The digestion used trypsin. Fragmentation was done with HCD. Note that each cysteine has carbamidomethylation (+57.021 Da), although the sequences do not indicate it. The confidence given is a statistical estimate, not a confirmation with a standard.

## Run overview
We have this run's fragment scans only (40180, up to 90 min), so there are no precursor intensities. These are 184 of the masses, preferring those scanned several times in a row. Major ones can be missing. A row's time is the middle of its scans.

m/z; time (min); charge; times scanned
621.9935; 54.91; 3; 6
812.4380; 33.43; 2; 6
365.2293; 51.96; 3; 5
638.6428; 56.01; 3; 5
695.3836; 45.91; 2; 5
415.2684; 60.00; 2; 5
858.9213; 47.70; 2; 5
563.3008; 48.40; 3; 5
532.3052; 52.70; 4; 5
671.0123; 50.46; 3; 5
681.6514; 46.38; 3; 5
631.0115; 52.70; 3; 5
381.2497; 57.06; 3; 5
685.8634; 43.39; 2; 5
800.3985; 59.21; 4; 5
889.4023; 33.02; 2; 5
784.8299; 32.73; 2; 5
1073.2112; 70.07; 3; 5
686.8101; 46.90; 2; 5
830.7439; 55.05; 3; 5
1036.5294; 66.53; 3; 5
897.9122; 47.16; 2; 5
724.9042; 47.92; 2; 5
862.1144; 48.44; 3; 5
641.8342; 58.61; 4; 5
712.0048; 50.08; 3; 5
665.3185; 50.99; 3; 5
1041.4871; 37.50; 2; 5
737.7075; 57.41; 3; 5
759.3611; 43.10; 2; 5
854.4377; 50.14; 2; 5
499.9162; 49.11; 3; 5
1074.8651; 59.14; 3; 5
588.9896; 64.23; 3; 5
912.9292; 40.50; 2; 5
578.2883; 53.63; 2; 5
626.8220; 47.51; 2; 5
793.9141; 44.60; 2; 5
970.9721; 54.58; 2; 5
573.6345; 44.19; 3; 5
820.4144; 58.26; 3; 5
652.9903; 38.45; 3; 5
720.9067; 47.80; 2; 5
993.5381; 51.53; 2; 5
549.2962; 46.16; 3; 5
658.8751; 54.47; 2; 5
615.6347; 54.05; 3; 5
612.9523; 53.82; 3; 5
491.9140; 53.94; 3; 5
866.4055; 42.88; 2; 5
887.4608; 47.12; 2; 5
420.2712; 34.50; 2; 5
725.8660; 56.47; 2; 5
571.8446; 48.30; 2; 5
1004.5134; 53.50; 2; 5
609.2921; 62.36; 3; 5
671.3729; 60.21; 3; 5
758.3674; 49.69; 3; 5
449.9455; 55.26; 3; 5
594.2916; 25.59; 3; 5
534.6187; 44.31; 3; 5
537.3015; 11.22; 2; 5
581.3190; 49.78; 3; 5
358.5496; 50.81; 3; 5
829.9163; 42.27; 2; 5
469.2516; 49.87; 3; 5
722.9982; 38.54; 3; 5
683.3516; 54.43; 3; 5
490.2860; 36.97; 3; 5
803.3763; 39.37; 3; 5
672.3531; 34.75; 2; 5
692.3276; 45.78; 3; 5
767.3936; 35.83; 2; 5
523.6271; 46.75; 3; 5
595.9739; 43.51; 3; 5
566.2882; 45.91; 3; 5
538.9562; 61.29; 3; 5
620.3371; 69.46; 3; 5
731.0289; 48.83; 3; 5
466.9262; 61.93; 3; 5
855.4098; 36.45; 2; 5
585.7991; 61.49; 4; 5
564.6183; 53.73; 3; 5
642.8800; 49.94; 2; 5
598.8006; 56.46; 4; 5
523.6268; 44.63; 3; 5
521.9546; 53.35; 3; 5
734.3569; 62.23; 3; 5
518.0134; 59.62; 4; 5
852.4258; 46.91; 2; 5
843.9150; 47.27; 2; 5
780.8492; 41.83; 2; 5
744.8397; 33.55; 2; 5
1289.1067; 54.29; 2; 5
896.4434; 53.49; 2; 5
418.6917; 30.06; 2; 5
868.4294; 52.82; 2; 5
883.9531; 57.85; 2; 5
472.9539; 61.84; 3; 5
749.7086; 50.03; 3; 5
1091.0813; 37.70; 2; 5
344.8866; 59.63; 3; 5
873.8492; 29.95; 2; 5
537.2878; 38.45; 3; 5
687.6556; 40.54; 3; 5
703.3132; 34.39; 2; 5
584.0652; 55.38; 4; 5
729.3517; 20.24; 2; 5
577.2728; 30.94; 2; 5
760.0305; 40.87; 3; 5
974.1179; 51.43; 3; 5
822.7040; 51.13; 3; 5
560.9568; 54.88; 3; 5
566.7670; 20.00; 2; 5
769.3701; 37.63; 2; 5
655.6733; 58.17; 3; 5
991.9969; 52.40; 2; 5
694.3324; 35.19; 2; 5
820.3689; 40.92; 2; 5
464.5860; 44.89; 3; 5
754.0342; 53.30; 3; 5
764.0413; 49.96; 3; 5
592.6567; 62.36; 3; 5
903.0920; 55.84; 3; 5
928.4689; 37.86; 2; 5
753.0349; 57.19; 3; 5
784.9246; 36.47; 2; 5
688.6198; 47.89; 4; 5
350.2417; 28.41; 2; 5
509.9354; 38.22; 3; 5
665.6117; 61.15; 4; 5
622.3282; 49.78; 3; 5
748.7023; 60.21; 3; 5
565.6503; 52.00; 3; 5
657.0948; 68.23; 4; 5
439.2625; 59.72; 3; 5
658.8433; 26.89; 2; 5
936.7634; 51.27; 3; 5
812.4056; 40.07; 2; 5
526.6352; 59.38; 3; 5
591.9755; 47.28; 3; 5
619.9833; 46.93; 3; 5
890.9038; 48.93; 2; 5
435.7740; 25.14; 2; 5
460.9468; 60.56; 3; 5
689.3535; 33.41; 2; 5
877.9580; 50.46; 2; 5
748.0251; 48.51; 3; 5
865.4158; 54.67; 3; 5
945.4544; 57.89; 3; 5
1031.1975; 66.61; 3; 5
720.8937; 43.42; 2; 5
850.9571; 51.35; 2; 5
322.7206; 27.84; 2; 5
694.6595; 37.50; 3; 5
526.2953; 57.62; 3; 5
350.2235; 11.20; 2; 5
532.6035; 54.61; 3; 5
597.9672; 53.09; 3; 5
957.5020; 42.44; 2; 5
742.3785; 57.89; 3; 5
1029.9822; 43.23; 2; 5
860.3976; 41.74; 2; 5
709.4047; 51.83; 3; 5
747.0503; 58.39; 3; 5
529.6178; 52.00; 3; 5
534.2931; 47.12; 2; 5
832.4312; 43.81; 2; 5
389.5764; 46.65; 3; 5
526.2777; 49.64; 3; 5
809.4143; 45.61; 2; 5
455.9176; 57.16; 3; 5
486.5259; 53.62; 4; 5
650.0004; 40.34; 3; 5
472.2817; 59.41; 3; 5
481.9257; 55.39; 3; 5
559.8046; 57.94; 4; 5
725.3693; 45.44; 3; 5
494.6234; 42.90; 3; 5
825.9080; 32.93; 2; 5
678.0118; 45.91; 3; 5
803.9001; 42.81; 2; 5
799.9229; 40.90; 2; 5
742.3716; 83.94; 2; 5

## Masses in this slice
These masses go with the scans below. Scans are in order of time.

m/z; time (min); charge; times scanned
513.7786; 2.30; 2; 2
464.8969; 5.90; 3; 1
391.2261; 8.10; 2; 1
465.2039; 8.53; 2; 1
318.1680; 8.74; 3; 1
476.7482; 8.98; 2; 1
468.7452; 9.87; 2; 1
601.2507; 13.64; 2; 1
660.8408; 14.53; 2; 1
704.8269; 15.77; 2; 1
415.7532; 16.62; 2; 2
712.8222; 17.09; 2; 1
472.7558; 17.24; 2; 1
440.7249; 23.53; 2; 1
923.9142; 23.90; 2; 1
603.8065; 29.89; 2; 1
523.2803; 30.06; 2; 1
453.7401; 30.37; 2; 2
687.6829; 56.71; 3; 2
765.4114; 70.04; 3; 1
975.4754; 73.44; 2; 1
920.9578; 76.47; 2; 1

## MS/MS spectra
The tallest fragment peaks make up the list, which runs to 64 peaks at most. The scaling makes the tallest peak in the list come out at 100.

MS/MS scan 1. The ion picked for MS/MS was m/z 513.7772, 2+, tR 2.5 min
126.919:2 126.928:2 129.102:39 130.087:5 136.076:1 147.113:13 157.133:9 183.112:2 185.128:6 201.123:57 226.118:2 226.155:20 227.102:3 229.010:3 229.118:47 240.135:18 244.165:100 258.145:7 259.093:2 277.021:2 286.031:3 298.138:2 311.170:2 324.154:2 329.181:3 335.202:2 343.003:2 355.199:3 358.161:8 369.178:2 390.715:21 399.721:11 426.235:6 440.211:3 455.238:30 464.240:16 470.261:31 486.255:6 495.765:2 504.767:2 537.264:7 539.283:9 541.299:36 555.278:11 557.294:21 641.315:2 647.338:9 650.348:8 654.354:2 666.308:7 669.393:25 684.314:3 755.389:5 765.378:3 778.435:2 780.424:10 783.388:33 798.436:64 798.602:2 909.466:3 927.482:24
Putative peptide: VEEKAPEPK
Chance of being right: 99%
Ions assigned:
- 147.113: y1 +K
- 244.165: y2 +P
- 470.261: y4 +PE
- 541.299: y5 +A
- 669.393: y6 +K
- 335.202: y6(2+)
- 798.436: y7 +E
- 399.721: y7(2+)
- 927.482: y8 +E
- 464.240: y8(2+)
- 229.118: b2 +VE
- 358.161: b3 +E
- 486.255: b4 +K
- 557.294: b5 +A
- 783.388: b7 +PE
- 129.102: y1-18
- 130.087: y1-17
- 226.155: y2-18
- 355.199: y3-18
- 780.424: y7-18
- 390.715: y7-18(2+)
- 909.466: y8-18
- 455.238: y8-18(2+)
- 539.283: b5-18
- 765.378: b7-18
- 201.123: a2
- 755.389: a7
- 504.767: parent-18(2+)
- 227.102: internal PE
- 240.135: internal EK-18
- 258.145: internal EK
- 259.093: internal EE
- 298.138: internal APE
- 311.170: internal EKA-18
- 324.154: internal PEP
- 329.181: internal EKA
- 426.235: internal EKAP

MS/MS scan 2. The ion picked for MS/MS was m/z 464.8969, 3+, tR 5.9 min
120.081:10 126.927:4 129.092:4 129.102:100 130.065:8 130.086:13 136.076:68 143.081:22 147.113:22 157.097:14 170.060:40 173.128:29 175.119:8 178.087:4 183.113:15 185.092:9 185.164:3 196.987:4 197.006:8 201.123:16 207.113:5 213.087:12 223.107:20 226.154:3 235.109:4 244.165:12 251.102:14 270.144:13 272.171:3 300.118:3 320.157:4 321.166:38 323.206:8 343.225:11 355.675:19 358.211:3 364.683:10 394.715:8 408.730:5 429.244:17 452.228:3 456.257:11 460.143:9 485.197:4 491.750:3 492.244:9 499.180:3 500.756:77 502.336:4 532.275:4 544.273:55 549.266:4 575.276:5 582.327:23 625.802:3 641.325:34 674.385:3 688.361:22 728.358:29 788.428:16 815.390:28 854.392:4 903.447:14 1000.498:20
Putative peptide: AAYSPDNGDKNIK
Chance of being right: 99%
Ions assigned:
- 147.113: y1 +K
- 502.336: y4 +KNI
- 674.385: y6 +GD
- 788.428: y7 +N
- 394.715: y7(2+)
- 903.447: y8 +D
- 452.228: y8(2+)
- 1000.498: y9 +P
- 500.756: y9(2+)
- 544.273: y10(2+) +S
- 625.802: y11(2+) +Y
- 143.081: b2 +AA
- 129.102: y1-18
- 130.086: y1-17
- 491.750: y9-18(2+)
- 492.244: y9-17(2+)
- 300.118: internal SPD
- 499.180: internal PDNGD
- 136.076: immonium Y

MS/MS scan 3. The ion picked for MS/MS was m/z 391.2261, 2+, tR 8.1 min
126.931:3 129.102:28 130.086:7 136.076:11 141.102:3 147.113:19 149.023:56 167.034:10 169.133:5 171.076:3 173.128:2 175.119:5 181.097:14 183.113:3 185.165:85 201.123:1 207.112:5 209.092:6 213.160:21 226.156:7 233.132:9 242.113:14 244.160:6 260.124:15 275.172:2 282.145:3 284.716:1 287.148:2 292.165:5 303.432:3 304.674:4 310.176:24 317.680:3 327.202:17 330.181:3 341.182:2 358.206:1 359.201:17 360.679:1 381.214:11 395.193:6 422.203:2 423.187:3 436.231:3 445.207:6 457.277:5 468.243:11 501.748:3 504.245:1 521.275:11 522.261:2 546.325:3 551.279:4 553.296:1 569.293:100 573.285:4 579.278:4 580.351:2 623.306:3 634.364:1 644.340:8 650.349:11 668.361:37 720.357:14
Putative peptide: IVTSAYK
Chance of being right: 99%
Ions assigned:
- 147.113: y1 +K
- 310.176: y2 +Y
- 381.214: y3 +A
- 468.243: y4 +S
- 569.293: y5 +T
- 668.361: y6 +V
- 213.160: b2 +IV
- 129.102: y1-18
- 130.086: y1-17
- 292.165: y2-18
- 551.279: y5-18
- 650.349: y6-18
- 185.165: a2
- 173.128: internal VT-28
- 183.113: internal VT-18
- 201.123: internal VT
- 242.113: internal TSA-18
- 260.124: internal TSA
- 423.187: internal TSAY
- 136.076: immonium Y

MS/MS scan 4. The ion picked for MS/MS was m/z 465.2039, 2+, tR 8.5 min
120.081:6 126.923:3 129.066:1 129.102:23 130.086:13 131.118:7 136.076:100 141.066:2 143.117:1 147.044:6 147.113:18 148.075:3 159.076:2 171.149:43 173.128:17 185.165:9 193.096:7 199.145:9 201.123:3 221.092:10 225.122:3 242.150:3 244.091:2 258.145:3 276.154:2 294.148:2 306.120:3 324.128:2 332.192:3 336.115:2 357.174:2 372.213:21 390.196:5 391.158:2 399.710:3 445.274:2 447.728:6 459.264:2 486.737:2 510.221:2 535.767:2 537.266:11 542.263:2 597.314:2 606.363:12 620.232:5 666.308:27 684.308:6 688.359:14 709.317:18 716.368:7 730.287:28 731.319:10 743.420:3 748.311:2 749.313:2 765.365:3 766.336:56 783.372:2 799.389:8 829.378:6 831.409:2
Putative peptide: YGGDFNEK
Chance of being right: 99%
Ions assigned:
- 147.113: y1 +K
- 276.154: y2 +E
- 390.196: y3 +N
- 537.266: y4 +F
- 709.317: y6 +GD
- 766.336: y7 +G
- 221.092: b2 +YG
- 129.102: y1-18
- 130.086: y1-17
- 258.145: y2-18
- 749.313: y7-17
- 193.096: a2
- 244.091: internal NE
- 391.158: internal FNE
- 120.081: immonium F
- 136.076: immonium Y

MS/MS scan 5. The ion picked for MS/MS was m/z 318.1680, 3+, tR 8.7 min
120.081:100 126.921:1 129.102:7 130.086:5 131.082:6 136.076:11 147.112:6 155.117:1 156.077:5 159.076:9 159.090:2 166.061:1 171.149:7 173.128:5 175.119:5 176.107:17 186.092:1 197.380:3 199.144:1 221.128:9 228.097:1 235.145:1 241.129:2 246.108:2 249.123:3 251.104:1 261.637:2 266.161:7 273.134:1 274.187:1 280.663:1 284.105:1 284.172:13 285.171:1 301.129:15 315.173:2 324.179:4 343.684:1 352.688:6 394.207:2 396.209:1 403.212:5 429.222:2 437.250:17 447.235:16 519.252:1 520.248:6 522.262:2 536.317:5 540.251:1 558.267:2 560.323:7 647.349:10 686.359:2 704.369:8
Putative peptide: FTGSIYHK
Chance of being right: 99%
Ions assigned:
- 147.112: y1 +K
- 284.172: y2 +H
- 447.235: y3 +Y
- 560.323: y4 +I
- 280.663: y4(2+)
- 647.349: y5 +S
- 324.179: y5(2+)
- 704.369: y6 +G
- 352.688: y6(2+)
- 403.212: y7(2+) +T
- 249.123: b2 +FT
- 129.102: y1-18
- 130.086: y1-17
- 266.161: y2-18
- 429.222: y3-18
- 315.173: y5-18(2+)
- 686.359: y6-18
- 343.684: y6-18(2+)
- 394.207: y7-18(2+)
- 221.128: a2
- 131.082: internal TG-28
- 159.076: internal TG
- 228.097: internal TGS-18
- 246.108: internal TGS
- 273.134: internal YH-28
- 301.129: internal YH
- 120.081: immonium F
- 136.076: immonium Y

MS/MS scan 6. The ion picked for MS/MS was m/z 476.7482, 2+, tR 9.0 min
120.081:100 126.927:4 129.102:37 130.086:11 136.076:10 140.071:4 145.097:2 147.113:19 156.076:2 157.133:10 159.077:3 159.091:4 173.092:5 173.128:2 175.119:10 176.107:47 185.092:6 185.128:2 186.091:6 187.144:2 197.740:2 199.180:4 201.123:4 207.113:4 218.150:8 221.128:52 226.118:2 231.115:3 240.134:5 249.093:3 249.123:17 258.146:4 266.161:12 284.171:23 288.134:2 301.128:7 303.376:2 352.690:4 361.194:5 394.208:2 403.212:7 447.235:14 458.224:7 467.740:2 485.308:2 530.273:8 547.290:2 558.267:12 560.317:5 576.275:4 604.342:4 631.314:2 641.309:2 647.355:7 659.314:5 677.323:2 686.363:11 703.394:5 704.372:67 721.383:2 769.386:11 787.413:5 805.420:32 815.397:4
Same neutral mass as scan 5, in a different charge state and at about the same time. The peaks in common include scan 5's y1, y2, y3, y4, y5, y6, y6(2+) and y7(2+).
Putative peptide: FTGSIYHK
Chance of being right: 99%
Ions assigned:
- 147.113: y1 +K
- 284.171: y2 +H
- 447.235: y3 +Y
- 560.317: y4 +I
- 647.355: y5 +S
- 704.372: y6 +G
- 352.690: y6(2+)
- 805.420: y7 +T
- 403.212: y7(2+)
- 249.123: b2 +FT
- 129.102: y1-18
- 130.086: y1-17
- 266.161: y2-18
- 686.363: y6-18
- 787.413: y7-18
- 394.208: y7-18(2+)
- 231.115: b2-18
- 288.134: b3-18
- 221.128: a2
- 467.740: parent-18(2+)
- 159.077: internal TG
- 173.128: internal SI-28
- 201.123: internal SI
- 240.134: internal GSI-18
- 258.146: internal GSI
- 301.128: internal YH
- 120.081: immonium F
- 136.076: immonium Y

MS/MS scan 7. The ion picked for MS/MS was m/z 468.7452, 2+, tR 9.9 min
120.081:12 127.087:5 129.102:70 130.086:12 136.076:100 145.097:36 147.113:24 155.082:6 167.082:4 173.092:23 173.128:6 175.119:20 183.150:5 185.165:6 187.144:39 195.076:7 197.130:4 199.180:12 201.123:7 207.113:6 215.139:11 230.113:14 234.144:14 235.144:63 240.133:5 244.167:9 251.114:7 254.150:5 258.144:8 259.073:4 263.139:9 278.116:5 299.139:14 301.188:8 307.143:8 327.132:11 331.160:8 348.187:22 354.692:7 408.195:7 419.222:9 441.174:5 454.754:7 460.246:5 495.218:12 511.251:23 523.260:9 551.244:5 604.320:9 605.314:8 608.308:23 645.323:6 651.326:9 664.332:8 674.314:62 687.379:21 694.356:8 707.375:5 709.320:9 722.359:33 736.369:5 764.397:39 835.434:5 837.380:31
Putative peptide: TAGVLSTCK
Chance of being right: 99%
Ions assigned:
- 147.113: y1 +K
- 307.143: y2 +C
- 408.195: y3 +T
- 495.218: y4 +S
- 608.308: y5 +L
- 707.375: y6 +V
- 764.397: y7 +G
- 835.434: y8 +A
- 173.092: b2 +TA
- 230.113: b3 +G
- 129.102: y1-18
- 130.086: y1-17
- 155.082: b2-18
- 145.097: a2

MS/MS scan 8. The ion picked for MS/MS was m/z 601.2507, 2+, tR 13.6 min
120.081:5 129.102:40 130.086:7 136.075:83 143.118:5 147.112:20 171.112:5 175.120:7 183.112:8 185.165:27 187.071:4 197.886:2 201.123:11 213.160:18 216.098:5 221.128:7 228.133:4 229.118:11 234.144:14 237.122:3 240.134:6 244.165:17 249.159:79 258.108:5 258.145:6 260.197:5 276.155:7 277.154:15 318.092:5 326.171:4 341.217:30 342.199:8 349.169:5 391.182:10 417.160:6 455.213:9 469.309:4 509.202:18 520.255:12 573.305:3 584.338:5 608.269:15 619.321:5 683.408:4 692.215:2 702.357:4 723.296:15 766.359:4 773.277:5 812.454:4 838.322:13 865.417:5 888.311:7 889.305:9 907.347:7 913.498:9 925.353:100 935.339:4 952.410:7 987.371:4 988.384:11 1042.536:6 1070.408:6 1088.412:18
Putative peptide: LYSDDVCDSK
Chance of being right: 90%
Ions assigned:
- 147.112: y1 +K
- 234.144: y2 +S
- 349.169: y3 +D
- 509.202: y4 +C
- 608.269: y5 +V
- 723.296: y6 +D
- 838.322: y7 +D
- 925.353: y8 +S
- 1088.412: y9 +Y
- 277.154: b2 +LY
- 129.102: y1-18
- 130.086: y1-17
- 907.347: y8-18
- 1070.408: y9-18
- 249.159: a2
- 318.092: internal SDD
- 417.160: internal SDDV
- 136.075: immonium Y

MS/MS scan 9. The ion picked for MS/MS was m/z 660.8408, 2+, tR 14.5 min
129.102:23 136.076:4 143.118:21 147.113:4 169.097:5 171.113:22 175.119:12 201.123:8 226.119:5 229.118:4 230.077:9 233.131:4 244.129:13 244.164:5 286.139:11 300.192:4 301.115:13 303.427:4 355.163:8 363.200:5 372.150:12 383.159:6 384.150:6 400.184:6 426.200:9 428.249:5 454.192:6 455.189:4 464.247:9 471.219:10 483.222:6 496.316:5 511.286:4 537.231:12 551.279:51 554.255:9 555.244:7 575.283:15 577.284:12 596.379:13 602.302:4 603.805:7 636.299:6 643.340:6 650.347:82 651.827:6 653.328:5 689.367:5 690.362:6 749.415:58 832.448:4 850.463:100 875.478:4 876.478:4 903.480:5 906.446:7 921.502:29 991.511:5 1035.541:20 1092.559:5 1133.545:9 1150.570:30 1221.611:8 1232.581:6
Putative peptide: VADNATVVSTSTR
Chance of being right: 99%
Ions assigned:
- 175.119: y1 +R
- 363.200: y3 +ST
- 464.247: y4 +T
- 551.279: y5 +S
- 650.347: y6 +V
- 749.415: y7 +V
- 850.463: y8 +T
- 921.502: y9 +A
- 1035.541: y10 +N
- 1150.570: y11 +D
- 1221.611: y12 +A
- 171.113: b2 +VA
- 286.139: b3 +D
- 400.184: b4 +N
- 471.219: b5 +A
- 832.448: y8-18
- 1133.545: y11-17
- 602.302: y12-18(2+)
- 383.159: b4-17
- 454.192: b5-17
- 554.255: b6-18
- 555.244: b6-17
- 653.328: b7-18
- 143.118: a2
- 201.123: internal TV
- 230.077: internal DN
- 300.192: internal TVV
- 301.115: internal ADN
- 372.150: internal ADNA

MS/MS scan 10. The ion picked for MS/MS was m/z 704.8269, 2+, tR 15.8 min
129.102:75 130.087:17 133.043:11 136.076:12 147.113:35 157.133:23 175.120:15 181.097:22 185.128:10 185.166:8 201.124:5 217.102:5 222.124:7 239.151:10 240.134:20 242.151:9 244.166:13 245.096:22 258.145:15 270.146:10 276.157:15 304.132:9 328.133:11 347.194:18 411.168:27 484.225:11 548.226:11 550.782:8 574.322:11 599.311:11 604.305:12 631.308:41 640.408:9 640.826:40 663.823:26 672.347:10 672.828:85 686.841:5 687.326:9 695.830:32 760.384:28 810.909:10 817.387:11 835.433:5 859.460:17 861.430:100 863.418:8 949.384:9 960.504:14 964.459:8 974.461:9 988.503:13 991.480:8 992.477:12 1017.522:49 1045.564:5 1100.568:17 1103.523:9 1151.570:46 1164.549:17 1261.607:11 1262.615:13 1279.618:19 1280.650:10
Putative peptide: M[+15.9949]PM[+15.9949]GVTGENLAEK
Chance of being right: 99%
Ions assigned:
- 147.113: y1 +K
- 276.157: y2 +E
- 347.194: y3 +A
- 574.322: y5 +NL
- 760.384: y7 +GE
- 861.430: y8 +T
- 960.504: y9 +V
- 1017.522: y10 +G
- 1164.549: y11 +M[+15.9949]
- 1261.607: y12 +P
- 631.308: y12(2+)
- 245.096: b2 +M[+15.9949]P
- 548.226: b5 +M[+15.9949]GV
- 949.384: b9
- 129.102: y1-18
- 130.087: y1-17
- 258.145: y2-18
- 1100.568: y11-64
- 599.311: y12-64(2+)
- 181.097: b2-64
- 328.133: b3-64
- 484.225: b5-64
- 217.102: a2
- 672.828: parent-64(2+)
- 695.830: parent-18(2+)
- 304.132: internal M[+15.9949]GV
- 1262.615: y12 iso1

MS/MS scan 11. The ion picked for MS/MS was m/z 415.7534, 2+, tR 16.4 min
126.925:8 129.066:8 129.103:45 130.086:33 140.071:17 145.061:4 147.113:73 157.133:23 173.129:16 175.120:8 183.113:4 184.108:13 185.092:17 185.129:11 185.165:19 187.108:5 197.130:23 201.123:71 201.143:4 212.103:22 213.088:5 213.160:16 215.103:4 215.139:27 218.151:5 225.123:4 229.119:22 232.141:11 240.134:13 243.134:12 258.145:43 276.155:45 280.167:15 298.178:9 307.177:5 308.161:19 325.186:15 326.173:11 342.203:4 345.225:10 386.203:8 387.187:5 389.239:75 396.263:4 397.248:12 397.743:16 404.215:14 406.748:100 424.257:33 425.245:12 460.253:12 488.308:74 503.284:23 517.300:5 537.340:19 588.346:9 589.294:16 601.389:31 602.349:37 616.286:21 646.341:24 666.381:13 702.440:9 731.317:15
Putative peptide: QTIVLEK
Chance of being right: 99%
Ions assigned:
- 147.113: y1 +K
- 276.155: y2 +E
- 389.239: y3 +L
- 488.308: y4 +V
- 601.389: y5 +I
- 702.440: y6 +T
- 129.103: y1-18
- 130.086: y1-17
- 258.145: y2-18
- 212.103: b2-18
- 213.088: b2-17
- 325.186: b3-18
- 326.173: b3-17
- 424.257: b4-18
- 537.340: b5-18
- 666.381: b6-18
- 406.748: parent-18(2+)
- 185.165: internal IV-28
- 197.130: internal TI-18
- 213.160: internal IV
- 215.139: internal TI
- 225.123: internal LE-18
- 243.134: internal LE
- 342.203: internal VLE

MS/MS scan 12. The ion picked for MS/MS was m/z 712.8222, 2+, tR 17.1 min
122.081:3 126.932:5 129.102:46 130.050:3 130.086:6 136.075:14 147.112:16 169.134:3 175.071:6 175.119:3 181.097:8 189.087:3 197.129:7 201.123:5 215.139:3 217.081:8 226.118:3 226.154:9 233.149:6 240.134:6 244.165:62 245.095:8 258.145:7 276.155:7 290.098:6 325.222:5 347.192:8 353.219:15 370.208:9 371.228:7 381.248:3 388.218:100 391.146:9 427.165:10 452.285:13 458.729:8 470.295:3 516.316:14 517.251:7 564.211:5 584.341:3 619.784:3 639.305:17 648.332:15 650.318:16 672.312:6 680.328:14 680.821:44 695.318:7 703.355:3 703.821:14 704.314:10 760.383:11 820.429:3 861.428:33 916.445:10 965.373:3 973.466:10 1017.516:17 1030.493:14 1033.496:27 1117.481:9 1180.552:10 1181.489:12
Compared with scan 10, this peptide measures about 15.99 Da heavier. Shared peaks include that scan's b2, y1, y2, y3, y7, y8 and y10. Moved by the same mass, divided by the ion's charge: that scan's b5 to 564.211, b9 to 965.373, y11 to 1180.552, y12(2+) to 639.305.
Putative peptide: M[+15.9949]PM[+31.9898]GVTGENLAEK
Chance of being right: 90%
Ions assigned:
- 147.112: y1 +K
- 276.155: y2 +E
- 347.192: y3 +A
- 703.355: y6 +ENL
- 760.383: y7 +G
- 861.428: y8 +T
- 1017.516: y10 +GV
- 1180.552: y11 +M[+31.9898]
- 639.305: y12(2+) +P
- 245.095: b2 +M[+15.9949]P
- 564.211: b5 +M[+31.9898]GV
- 965.373: b9
- 129.102: y1-18
- 130.086: y1-17
- 258.145: y2-18
- 181.097: b2-64
- 680.821: parent-64(2+)
- 703.821: parent-18(2+)
- 704.314: parent-17(2+)

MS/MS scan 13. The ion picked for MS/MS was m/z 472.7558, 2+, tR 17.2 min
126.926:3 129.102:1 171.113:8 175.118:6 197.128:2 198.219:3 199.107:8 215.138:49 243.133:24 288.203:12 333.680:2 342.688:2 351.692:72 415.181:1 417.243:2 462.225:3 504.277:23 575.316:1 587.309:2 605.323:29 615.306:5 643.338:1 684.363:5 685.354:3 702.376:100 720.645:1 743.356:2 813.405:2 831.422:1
Putative peptide: LEPTSELR
Chance of being right: 99%
Ions assigned:
- 175.118: y1 +R
- 288.203: y2 +L
- 417.243: y3 +E
- 504.277: y4 +S
- 605.323: y5 +T
- 702.376: y6 +P
- 351.692: y6(2+)
- 831.422: y7 +E
- 243.133: b2 +LE
- 587.309: y5-18
- 684.363: y6-18
- 685.354: y6-17
- 342.688: y6-18(2+)
- 813.405: y7-18
- 215.138: a2
- 171.113: internal PT-28
- 199.107: internal PT
- 415.181: internal EPTS

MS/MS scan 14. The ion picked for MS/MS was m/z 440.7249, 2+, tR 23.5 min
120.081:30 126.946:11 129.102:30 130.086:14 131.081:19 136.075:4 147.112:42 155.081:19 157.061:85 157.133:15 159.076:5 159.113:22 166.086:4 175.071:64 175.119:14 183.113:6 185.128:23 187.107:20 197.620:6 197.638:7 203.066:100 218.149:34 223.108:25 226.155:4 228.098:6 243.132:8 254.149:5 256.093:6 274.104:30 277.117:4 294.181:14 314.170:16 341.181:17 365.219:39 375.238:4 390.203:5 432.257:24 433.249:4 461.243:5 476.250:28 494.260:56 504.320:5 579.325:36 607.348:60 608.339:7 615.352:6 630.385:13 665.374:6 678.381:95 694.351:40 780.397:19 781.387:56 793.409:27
Putative peptide: SDALEFAK
Chance of being right: 99%
Ions assigned:
- 147.112: y1 +K
- 218.149: y2 +A
- 365.219: y3 +F
- 494.260: y4 +E
- 607.348: y5 +L
- 678.381: y6 +A
- 793.409: y7 +D
- 203.066: b2 +SD
- 274.104: b3 +A
- 129.102: y1-18
- 130.086: y1-17
- 476.250: y4-18
- 256.093: b3-18
- 175.071: a2
- 157.133: internal AL-28
- 185.128: internal AL
- 243.132: internal LE
- 277.117: internal EF
- 314.170: internal ALE
- 390.203: internal LEF
- 120.081: immonium F

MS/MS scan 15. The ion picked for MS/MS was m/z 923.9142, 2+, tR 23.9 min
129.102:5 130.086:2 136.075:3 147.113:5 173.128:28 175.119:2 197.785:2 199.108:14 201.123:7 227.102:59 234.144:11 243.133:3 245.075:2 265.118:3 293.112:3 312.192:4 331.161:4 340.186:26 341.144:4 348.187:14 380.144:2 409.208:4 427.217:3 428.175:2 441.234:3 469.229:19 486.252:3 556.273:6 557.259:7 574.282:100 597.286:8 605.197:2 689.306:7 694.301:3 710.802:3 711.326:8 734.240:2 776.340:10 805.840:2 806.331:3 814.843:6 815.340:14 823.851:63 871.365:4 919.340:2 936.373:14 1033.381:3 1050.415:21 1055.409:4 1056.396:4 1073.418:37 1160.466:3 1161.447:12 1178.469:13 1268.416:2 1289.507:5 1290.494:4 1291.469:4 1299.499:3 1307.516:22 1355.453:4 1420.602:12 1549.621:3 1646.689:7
Putative peptide: SIPEIEQNCSDPENSK
Chance of being right: 99%
Ions assigned:
- 147.113: y1 +K
- 234.144: y2 +S
- 348.187: y3 +N
- 574.282: y5 +PE
- 689.306: y6 +D
- 776.340: y7 +S
- 936.373: y8 +C
- 1050.415: y9 +N
- 1178.469: y10 +Q
- 1307.516: y11 +E
- 1420.602: y12 +I
- 710.802: y12(2+)
- 1646.689: y14 +PE
- 823.851: y14(2+)
- 201.123: b2 +SI
- 427.217: b4 +PE
- 129.102: y1-18
- 130.086: y1-17
- 331.161: y3-17
- 556.273: y5-18
- 557.259: y5-17
- 919.340: y8-17
- 1033.381: y9-17
- 1160.466: y10-18
- 1161.447: y10-17
- 1289.507: y11-18
- 1290.494: y11-17
- 814.843: y14-18(2+)
- 815.340: y14-17(2+)
- 409.208: b4-18
- 173.128: a2
- 199.108: internal PE-28
- 227.102: internal PE
- 243.133: internal EI
- 340.186: internal IPE
- 341.144: internal PEN
- 428.175: internal PENS
- 469.229: internal PEIE
- 597.286: internal PEIEQ
- 711.326: internal PEIEQN

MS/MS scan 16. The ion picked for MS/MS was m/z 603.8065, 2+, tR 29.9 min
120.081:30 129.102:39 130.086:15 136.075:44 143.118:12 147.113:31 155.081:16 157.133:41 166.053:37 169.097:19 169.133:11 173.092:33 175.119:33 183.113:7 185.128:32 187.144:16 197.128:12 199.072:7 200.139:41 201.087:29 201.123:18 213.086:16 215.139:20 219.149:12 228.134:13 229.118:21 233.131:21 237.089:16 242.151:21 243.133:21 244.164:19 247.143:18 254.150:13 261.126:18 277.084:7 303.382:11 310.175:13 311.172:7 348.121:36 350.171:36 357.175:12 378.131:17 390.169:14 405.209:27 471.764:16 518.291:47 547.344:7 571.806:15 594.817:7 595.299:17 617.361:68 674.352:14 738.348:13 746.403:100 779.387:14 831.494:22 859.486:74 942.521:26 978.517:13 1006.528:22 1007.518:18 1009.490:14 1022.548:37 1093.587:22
Putative peptide: AEM[+15.9949]LEVLTER
Chance of being right: 99%
Ions assigned:
- 175.119: y1 +R
- 405.209: y3 +TE
- 518.291: y4 +L
- 617.361: y5 +V
- 746.403: y6 +E
- 859.486: y7 +L
- 1006.528: y8 +M[+15.9949]
- 201.087: b2 +AE
- 348.121: b3 +M[+15.9949]
- 942.521: y8-64
- 173.092: a2
- 571.806: parent-64(2+)
- 390.169: internal EM[+15.9949]L

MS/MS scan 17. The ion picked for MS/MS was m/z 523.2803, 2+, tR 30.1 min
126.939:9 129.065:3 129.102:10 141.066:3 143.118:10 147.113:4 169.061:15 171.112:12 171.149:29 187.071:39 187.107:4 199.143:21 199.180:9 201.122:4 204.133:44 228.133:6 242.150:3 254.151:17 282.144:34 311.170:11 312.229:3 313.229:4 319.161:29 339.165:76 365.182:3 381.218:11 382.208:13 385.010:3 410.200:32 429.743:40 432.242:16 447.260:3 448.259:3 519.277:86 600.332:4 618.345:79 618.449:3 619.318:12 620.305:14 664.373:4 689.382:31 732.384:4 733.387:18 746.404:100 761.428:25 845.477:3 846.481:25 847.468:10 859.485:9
Putative peptide: EGLGAVSLDGK
Chance of being right: 99%
Ions assigned:
- 147.113: y1 +K
- 204.133: y2 +G
- 319.161: y3 +D
- 432.242: y4 +L
- 519.277: y5 +S
- 618.345: y6 +V
- 689.382: y7 +A
- 746.404: y8 +G
- 859.485: y9 +L
- 187.071: b2 +EG
- 129.102: y1-18
- 187.107: y2-17
- 600.332: y6-18
- 169.061: b2-18
- 282.144: b3-18
- 339.165: b4-18
- 410.200: b5-18
- 129.065: internal GA
- 143.118: internal GL-28
- 171.112: internal GL
- 201.122: internal SL
- 228.133: internal GLG
- 242.150: internal LGA

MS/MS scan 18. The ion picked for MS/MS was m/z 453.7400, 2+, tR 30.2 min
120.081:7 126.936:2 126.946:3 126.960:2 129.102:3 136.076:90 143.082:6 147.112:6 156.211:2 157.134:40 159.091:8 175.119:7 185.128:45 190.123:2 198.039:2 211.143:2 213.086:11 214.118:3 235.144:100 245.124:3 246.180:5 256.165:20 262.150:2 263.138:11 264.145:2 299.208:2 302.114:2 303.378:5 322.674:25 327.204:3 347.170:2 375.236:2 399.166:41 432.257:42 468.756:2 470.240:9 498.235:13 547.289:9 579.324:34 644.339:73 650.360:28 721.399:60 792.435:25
Putative peptide: YVPDWVK
Chance of being right: 95%
Ions assigned:
- 147.112: y1 +K
- 246.180: y2 +V
- 432.257: y3 +W
- 547.289: y4 +D
- 644.339: y5 +P
- 322.674: y5(2+)
- 263.138: b2 +YV
- 129.102: y1-18
- 245.124: b2-18
- 235.144: a2
- 213.086: internal PD
- 302.114: internal DW
- 399.166: internal PDW
- 498.235: internal VPDW
- 136.076: immonium Y
- 159.091: immonium W
Probably mixed in: LAAAFGISR (2+), giving y1 175.119, b2 185.128, b3 256.165, y2 262.150, b4 327.204, y3 375.236, y5 579.324, y6 650.360, y7 721.399, y8 792.435

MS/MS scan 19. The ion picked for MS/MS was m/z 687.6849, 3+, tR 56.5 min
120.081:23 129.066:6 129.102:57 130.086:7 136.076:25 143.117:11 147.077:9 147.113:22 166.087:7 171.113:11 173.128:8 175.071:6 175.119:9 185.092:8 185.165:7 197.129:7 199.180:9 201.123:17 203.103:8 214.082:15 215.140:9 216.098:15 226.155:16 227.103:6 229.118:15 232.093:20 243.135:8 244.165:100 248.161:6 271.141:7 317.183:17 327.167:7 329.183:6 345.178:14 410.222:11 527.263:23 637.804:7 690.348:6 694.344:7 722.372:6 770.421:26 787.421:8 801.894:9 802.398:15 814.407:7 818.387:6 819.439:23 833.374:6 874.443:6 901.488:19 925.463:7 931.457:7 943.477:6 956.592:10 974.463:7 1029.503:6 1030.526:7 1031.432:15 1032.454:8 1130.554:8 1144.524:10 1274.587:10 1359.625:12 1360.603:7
Putative peptide: SSGLLSQLGSTSGDPKWDPK selected as M+1
Chance of being right: 99%
Ions assigned:
- 147.113: y1 +K
- 244.165: y2 +P
- 770.421: y6
- 1029.503: y9 +SGD
- 1130.554: y10 +T
- 1274.587: y12 +GS
- 637.804: y12(2+)
- 694.344: y13(2+) +L
- 801.894: y15(2+) +SQ
- 943.477: y18(2+) +GLL
- 175.071: b2 +SS
- 232.093: b3 +G
- 345.178: b4 +L
- 129.102: y1-18
- 130.086: y1-17
- 226.155: y2-18
- 527.263: y4-18
- 214.082: b3-18
- 327.167: b4-18
- 147.077: a2
- 317.183: a4
- 329.183: internal LSQ
- 802.398: y15(2+) iso1

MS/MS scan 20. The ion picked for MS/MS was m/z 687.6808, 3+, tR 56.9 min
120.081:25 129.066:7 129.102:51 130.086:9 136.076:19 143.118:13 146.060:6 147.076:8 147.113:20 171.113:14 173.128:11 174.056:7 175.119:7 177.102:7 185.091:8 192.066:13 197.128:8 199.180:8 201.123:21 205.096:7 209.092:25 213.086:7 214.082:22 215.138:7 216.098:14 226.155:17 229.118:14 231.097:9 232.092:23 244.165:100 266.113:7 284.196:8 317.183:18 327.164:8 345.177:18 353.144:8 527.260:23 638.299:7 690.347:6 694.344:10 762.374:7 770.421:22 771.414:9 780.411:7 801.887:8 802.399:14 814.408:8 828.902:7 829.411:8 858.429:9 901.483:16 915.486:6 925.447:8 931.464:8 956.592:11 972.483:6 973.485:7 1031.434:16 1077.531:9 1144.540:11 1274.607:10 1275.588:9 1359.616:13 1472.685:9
Putative peptide: SSGLLSQLGSTSGDPKWDPK selected as M+1
Chance of being right: 90%
Ions assigned:
- 147.113: y1 +K
- 244.165: y2 +P
- 770.421: y6
- 1274.607: y12
- 694.344: y13(2+) +L
- 801.887: y15(2+) +SQ
- 858.429: y16(2+) +L
- 232.092: b3 +SSG
- 345.177: b4 +L
- 129.102: y1-18
- 130.086: y1-17
- 226.155: y2-18
- 527.260: y4-18
- 925.447: y8-17
- 214.082: b3-18
- 327.164: b4-18
- 147.076: a2
- 317.183: a4
- 284.196: internal GLL

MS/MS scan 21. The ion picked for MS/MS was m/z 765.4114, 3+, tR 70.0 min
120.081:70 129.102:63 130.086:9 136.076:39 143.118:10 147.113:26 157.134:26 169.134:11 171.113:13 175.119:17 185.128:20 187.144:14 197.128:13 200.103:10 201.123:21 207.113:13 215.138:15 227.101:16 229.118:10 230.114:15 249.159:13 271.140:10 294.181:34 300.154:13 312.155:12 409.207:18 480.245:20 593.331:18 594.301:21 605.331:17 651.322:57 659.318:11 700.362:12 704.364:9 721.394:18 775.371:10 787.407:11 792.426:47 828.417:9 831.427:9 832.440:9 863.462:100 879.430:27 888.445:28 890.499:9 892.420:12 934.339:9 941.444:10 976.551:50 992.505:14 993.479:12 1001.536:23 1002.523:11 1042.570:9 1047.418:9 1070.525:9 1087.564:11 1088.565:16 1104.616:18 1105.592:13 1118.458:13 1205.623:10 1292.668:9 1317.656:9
Putative peptide: ITKFDPEGLSTQIAAQIADFK selected as M+1
Chance of being right: 99%
Ions assigned:
- 147.113: y1 +K
- 294.181: y2 +F
- 409.207: y3 +D
- 480.245: y4 +A
- 593.331: y5 +I
- 721.394: y6 +Q
- 792.426: y7 +A
- 863.462: y8 +A
- 976.551: y9 +I
- 1104.616: y10 +Q
- 1292.668: y12 +ST
- 215.138: b2 +IT
- 605.331: b5 +KFD
- 831.427: b7 +PE
- 888.445: b8 +G
- 1001.536: b9 +L
- 1088.565: b10 +S
- 1317.656: b12 +TQ
- 129.102: y1-18
- 130.086: y1-17
- 704.364: y6-17
- 1087.564: y10-17
- 787.407: y15-18(2+)
- 197.128: b2-18
- 187.144: a2
- 143.118: internal GL-28
- 157.134: internal IA-28
- 171.113: internal GL
- 185.128: internal IA
- 200.103: internal AQ
- 201.123: internal LS
- 227.101: internal PE
- 230.114: internal TQ
- 271.140: internal AAQ
- 300.154: internal EGL
- 120.081: immonium F

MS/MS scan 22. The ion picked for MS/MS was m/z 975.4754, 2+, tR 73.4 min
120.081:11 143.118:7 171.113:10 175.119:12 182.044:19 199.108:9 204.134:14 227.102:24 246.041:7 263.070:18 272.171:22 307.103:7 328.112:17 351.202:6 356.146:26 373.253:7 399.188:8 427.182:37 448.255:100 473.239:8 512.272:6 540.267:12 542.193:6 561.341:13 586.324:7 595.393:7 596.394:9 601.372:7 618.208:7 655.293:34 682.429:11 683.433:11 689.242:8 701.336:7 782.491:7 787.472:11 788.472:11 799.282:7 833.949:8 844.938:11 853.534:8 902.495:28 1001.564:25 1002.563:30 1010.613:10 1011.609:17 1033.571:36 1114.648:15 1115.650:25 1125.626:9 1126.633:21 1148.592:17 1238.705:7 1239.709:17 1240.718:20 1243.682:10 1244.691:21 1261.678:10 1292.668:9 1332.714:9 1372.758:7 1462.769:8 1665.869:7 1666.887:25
Putative peptide: DM[+15.9949]PEEALDPEFVIPFGK
Chance of being right: 90%
Ions assigned:
- 204.134: y2 +GK
- 351.202: y3 +F
- 448.255: y4 +P
- 561.341: y5 +I
- 1033.571: y9
- 1148.592: y10 +D
- 1261.678: y11 +L
- 1332.714: y12 +A
- 263.070: b2 +DM[+15.9949]
- 618.208: b5 +PEE
- 689.242: b6 +A
- 1243.682: y11-18
- 356.146: internal PEE
- 427.182: internal PEEA
- 473.239: internal PEFV
- 540.267: internal PEEAL
- 586.324: internal PEFVI
- 655.293: internal PEEALD
- 120.081: immonium F

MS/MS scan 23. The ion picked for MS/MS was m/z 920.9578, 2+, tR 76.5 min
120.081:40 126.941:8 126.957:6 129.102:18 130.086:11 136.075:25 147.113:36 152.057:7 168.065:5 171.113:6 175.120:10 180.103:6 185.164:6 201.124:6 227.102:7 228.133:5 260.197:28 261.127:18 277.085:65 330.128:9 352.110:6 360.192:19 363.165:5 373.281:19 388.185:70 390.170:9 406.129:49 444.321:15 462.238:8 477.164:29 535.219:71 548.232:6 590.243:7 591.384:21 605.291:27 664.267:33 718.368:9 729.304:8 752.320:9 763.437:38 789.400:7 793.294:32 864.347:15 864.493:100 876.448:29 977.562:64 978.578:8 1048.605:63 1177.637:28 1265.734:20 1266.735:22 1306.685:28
Putative peptide: [-17.0265]-QYIM[+15.9949]EEAITGDFALIK
Chance of being right: 99%
Ions assigned:
- 147.113: y1 +K
- 260.197: y2 +I
- 373.281: y3 +L
- 444.321: y4 +A
- 591.384: y5 +F
- 763.437: y7 +GD
- 864.493: y8 +T
- 977.562: y9 +I
- 1048.605: y10 +A
- 1177.637: y11 +E
- 1306.685: y12 +E
- 388.185: b3 +[-17.0265]-QYI
- 535.219: b4 +M[+15.9949]
- 664.267: b5 +E
- 793.294: b6 +E
- 864.347: b7 +A
- 129.102: y1-18
- 130.086: y1-17
- 718.368: y13-18(2+)
- 729.304: b6-64
- 360.192: a3
- 261.127: internal IM[+15.9949]
- 277.085: internal M[+15.9949]E
- 330.128: internal EEA
- 390.170: internal IM[+15.9949]E
- 406.129: internal M[+15.9949]EE
- 477.164: internal M[+15.9949]EEA
- 120.081: immonium F
- 136.075: immonium Y

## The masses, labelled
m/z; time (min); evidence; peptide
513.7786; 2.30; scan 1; VEEKAPEPK
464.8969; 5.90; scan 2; AAYSPDNGDKNIK
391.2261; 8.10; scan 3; IVTSAYK
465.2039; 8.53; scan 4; YGGDFNEK
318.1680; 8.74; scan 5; FTGSIYHK
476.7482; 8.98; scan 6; FTGSIYHK
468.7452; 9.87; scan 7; TAGVLSTCK
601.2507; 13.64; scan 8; LYSDDVCDSK
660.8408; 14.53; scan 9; VADNATVVSTSTR
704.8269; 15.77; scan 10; M[+15.9949]PM[+15.9949]GVTGENLAEK
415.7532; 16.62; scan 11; QTIVLEK
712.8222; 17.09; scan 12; M[+15.9949]PM[+31.9898]GVTGENLAEK
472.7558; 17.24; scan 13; LEPTSELR
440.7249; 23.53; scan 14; SDALEFAK
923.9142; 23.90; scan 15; SIPEIEQNCSDPENSK
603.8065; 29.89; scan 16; AEM[+15.9949]LEVLTER
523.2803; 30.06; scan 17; EGLGAVSLDGK
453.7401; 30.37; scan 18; YVPDWVK
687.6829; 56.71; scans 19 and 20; SSGLLSQLGSTSGDPKWDPK selected as M+1
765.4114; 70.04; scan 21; ITKFDPEGLSTQIAAQIADFK selected as M+1
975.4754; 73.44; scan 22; DM[+15.9949]PEEALDPEFVIPFGK
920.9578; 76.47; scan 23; [-17.0265]-QYIM[+15.9949]EEAITGDFALIK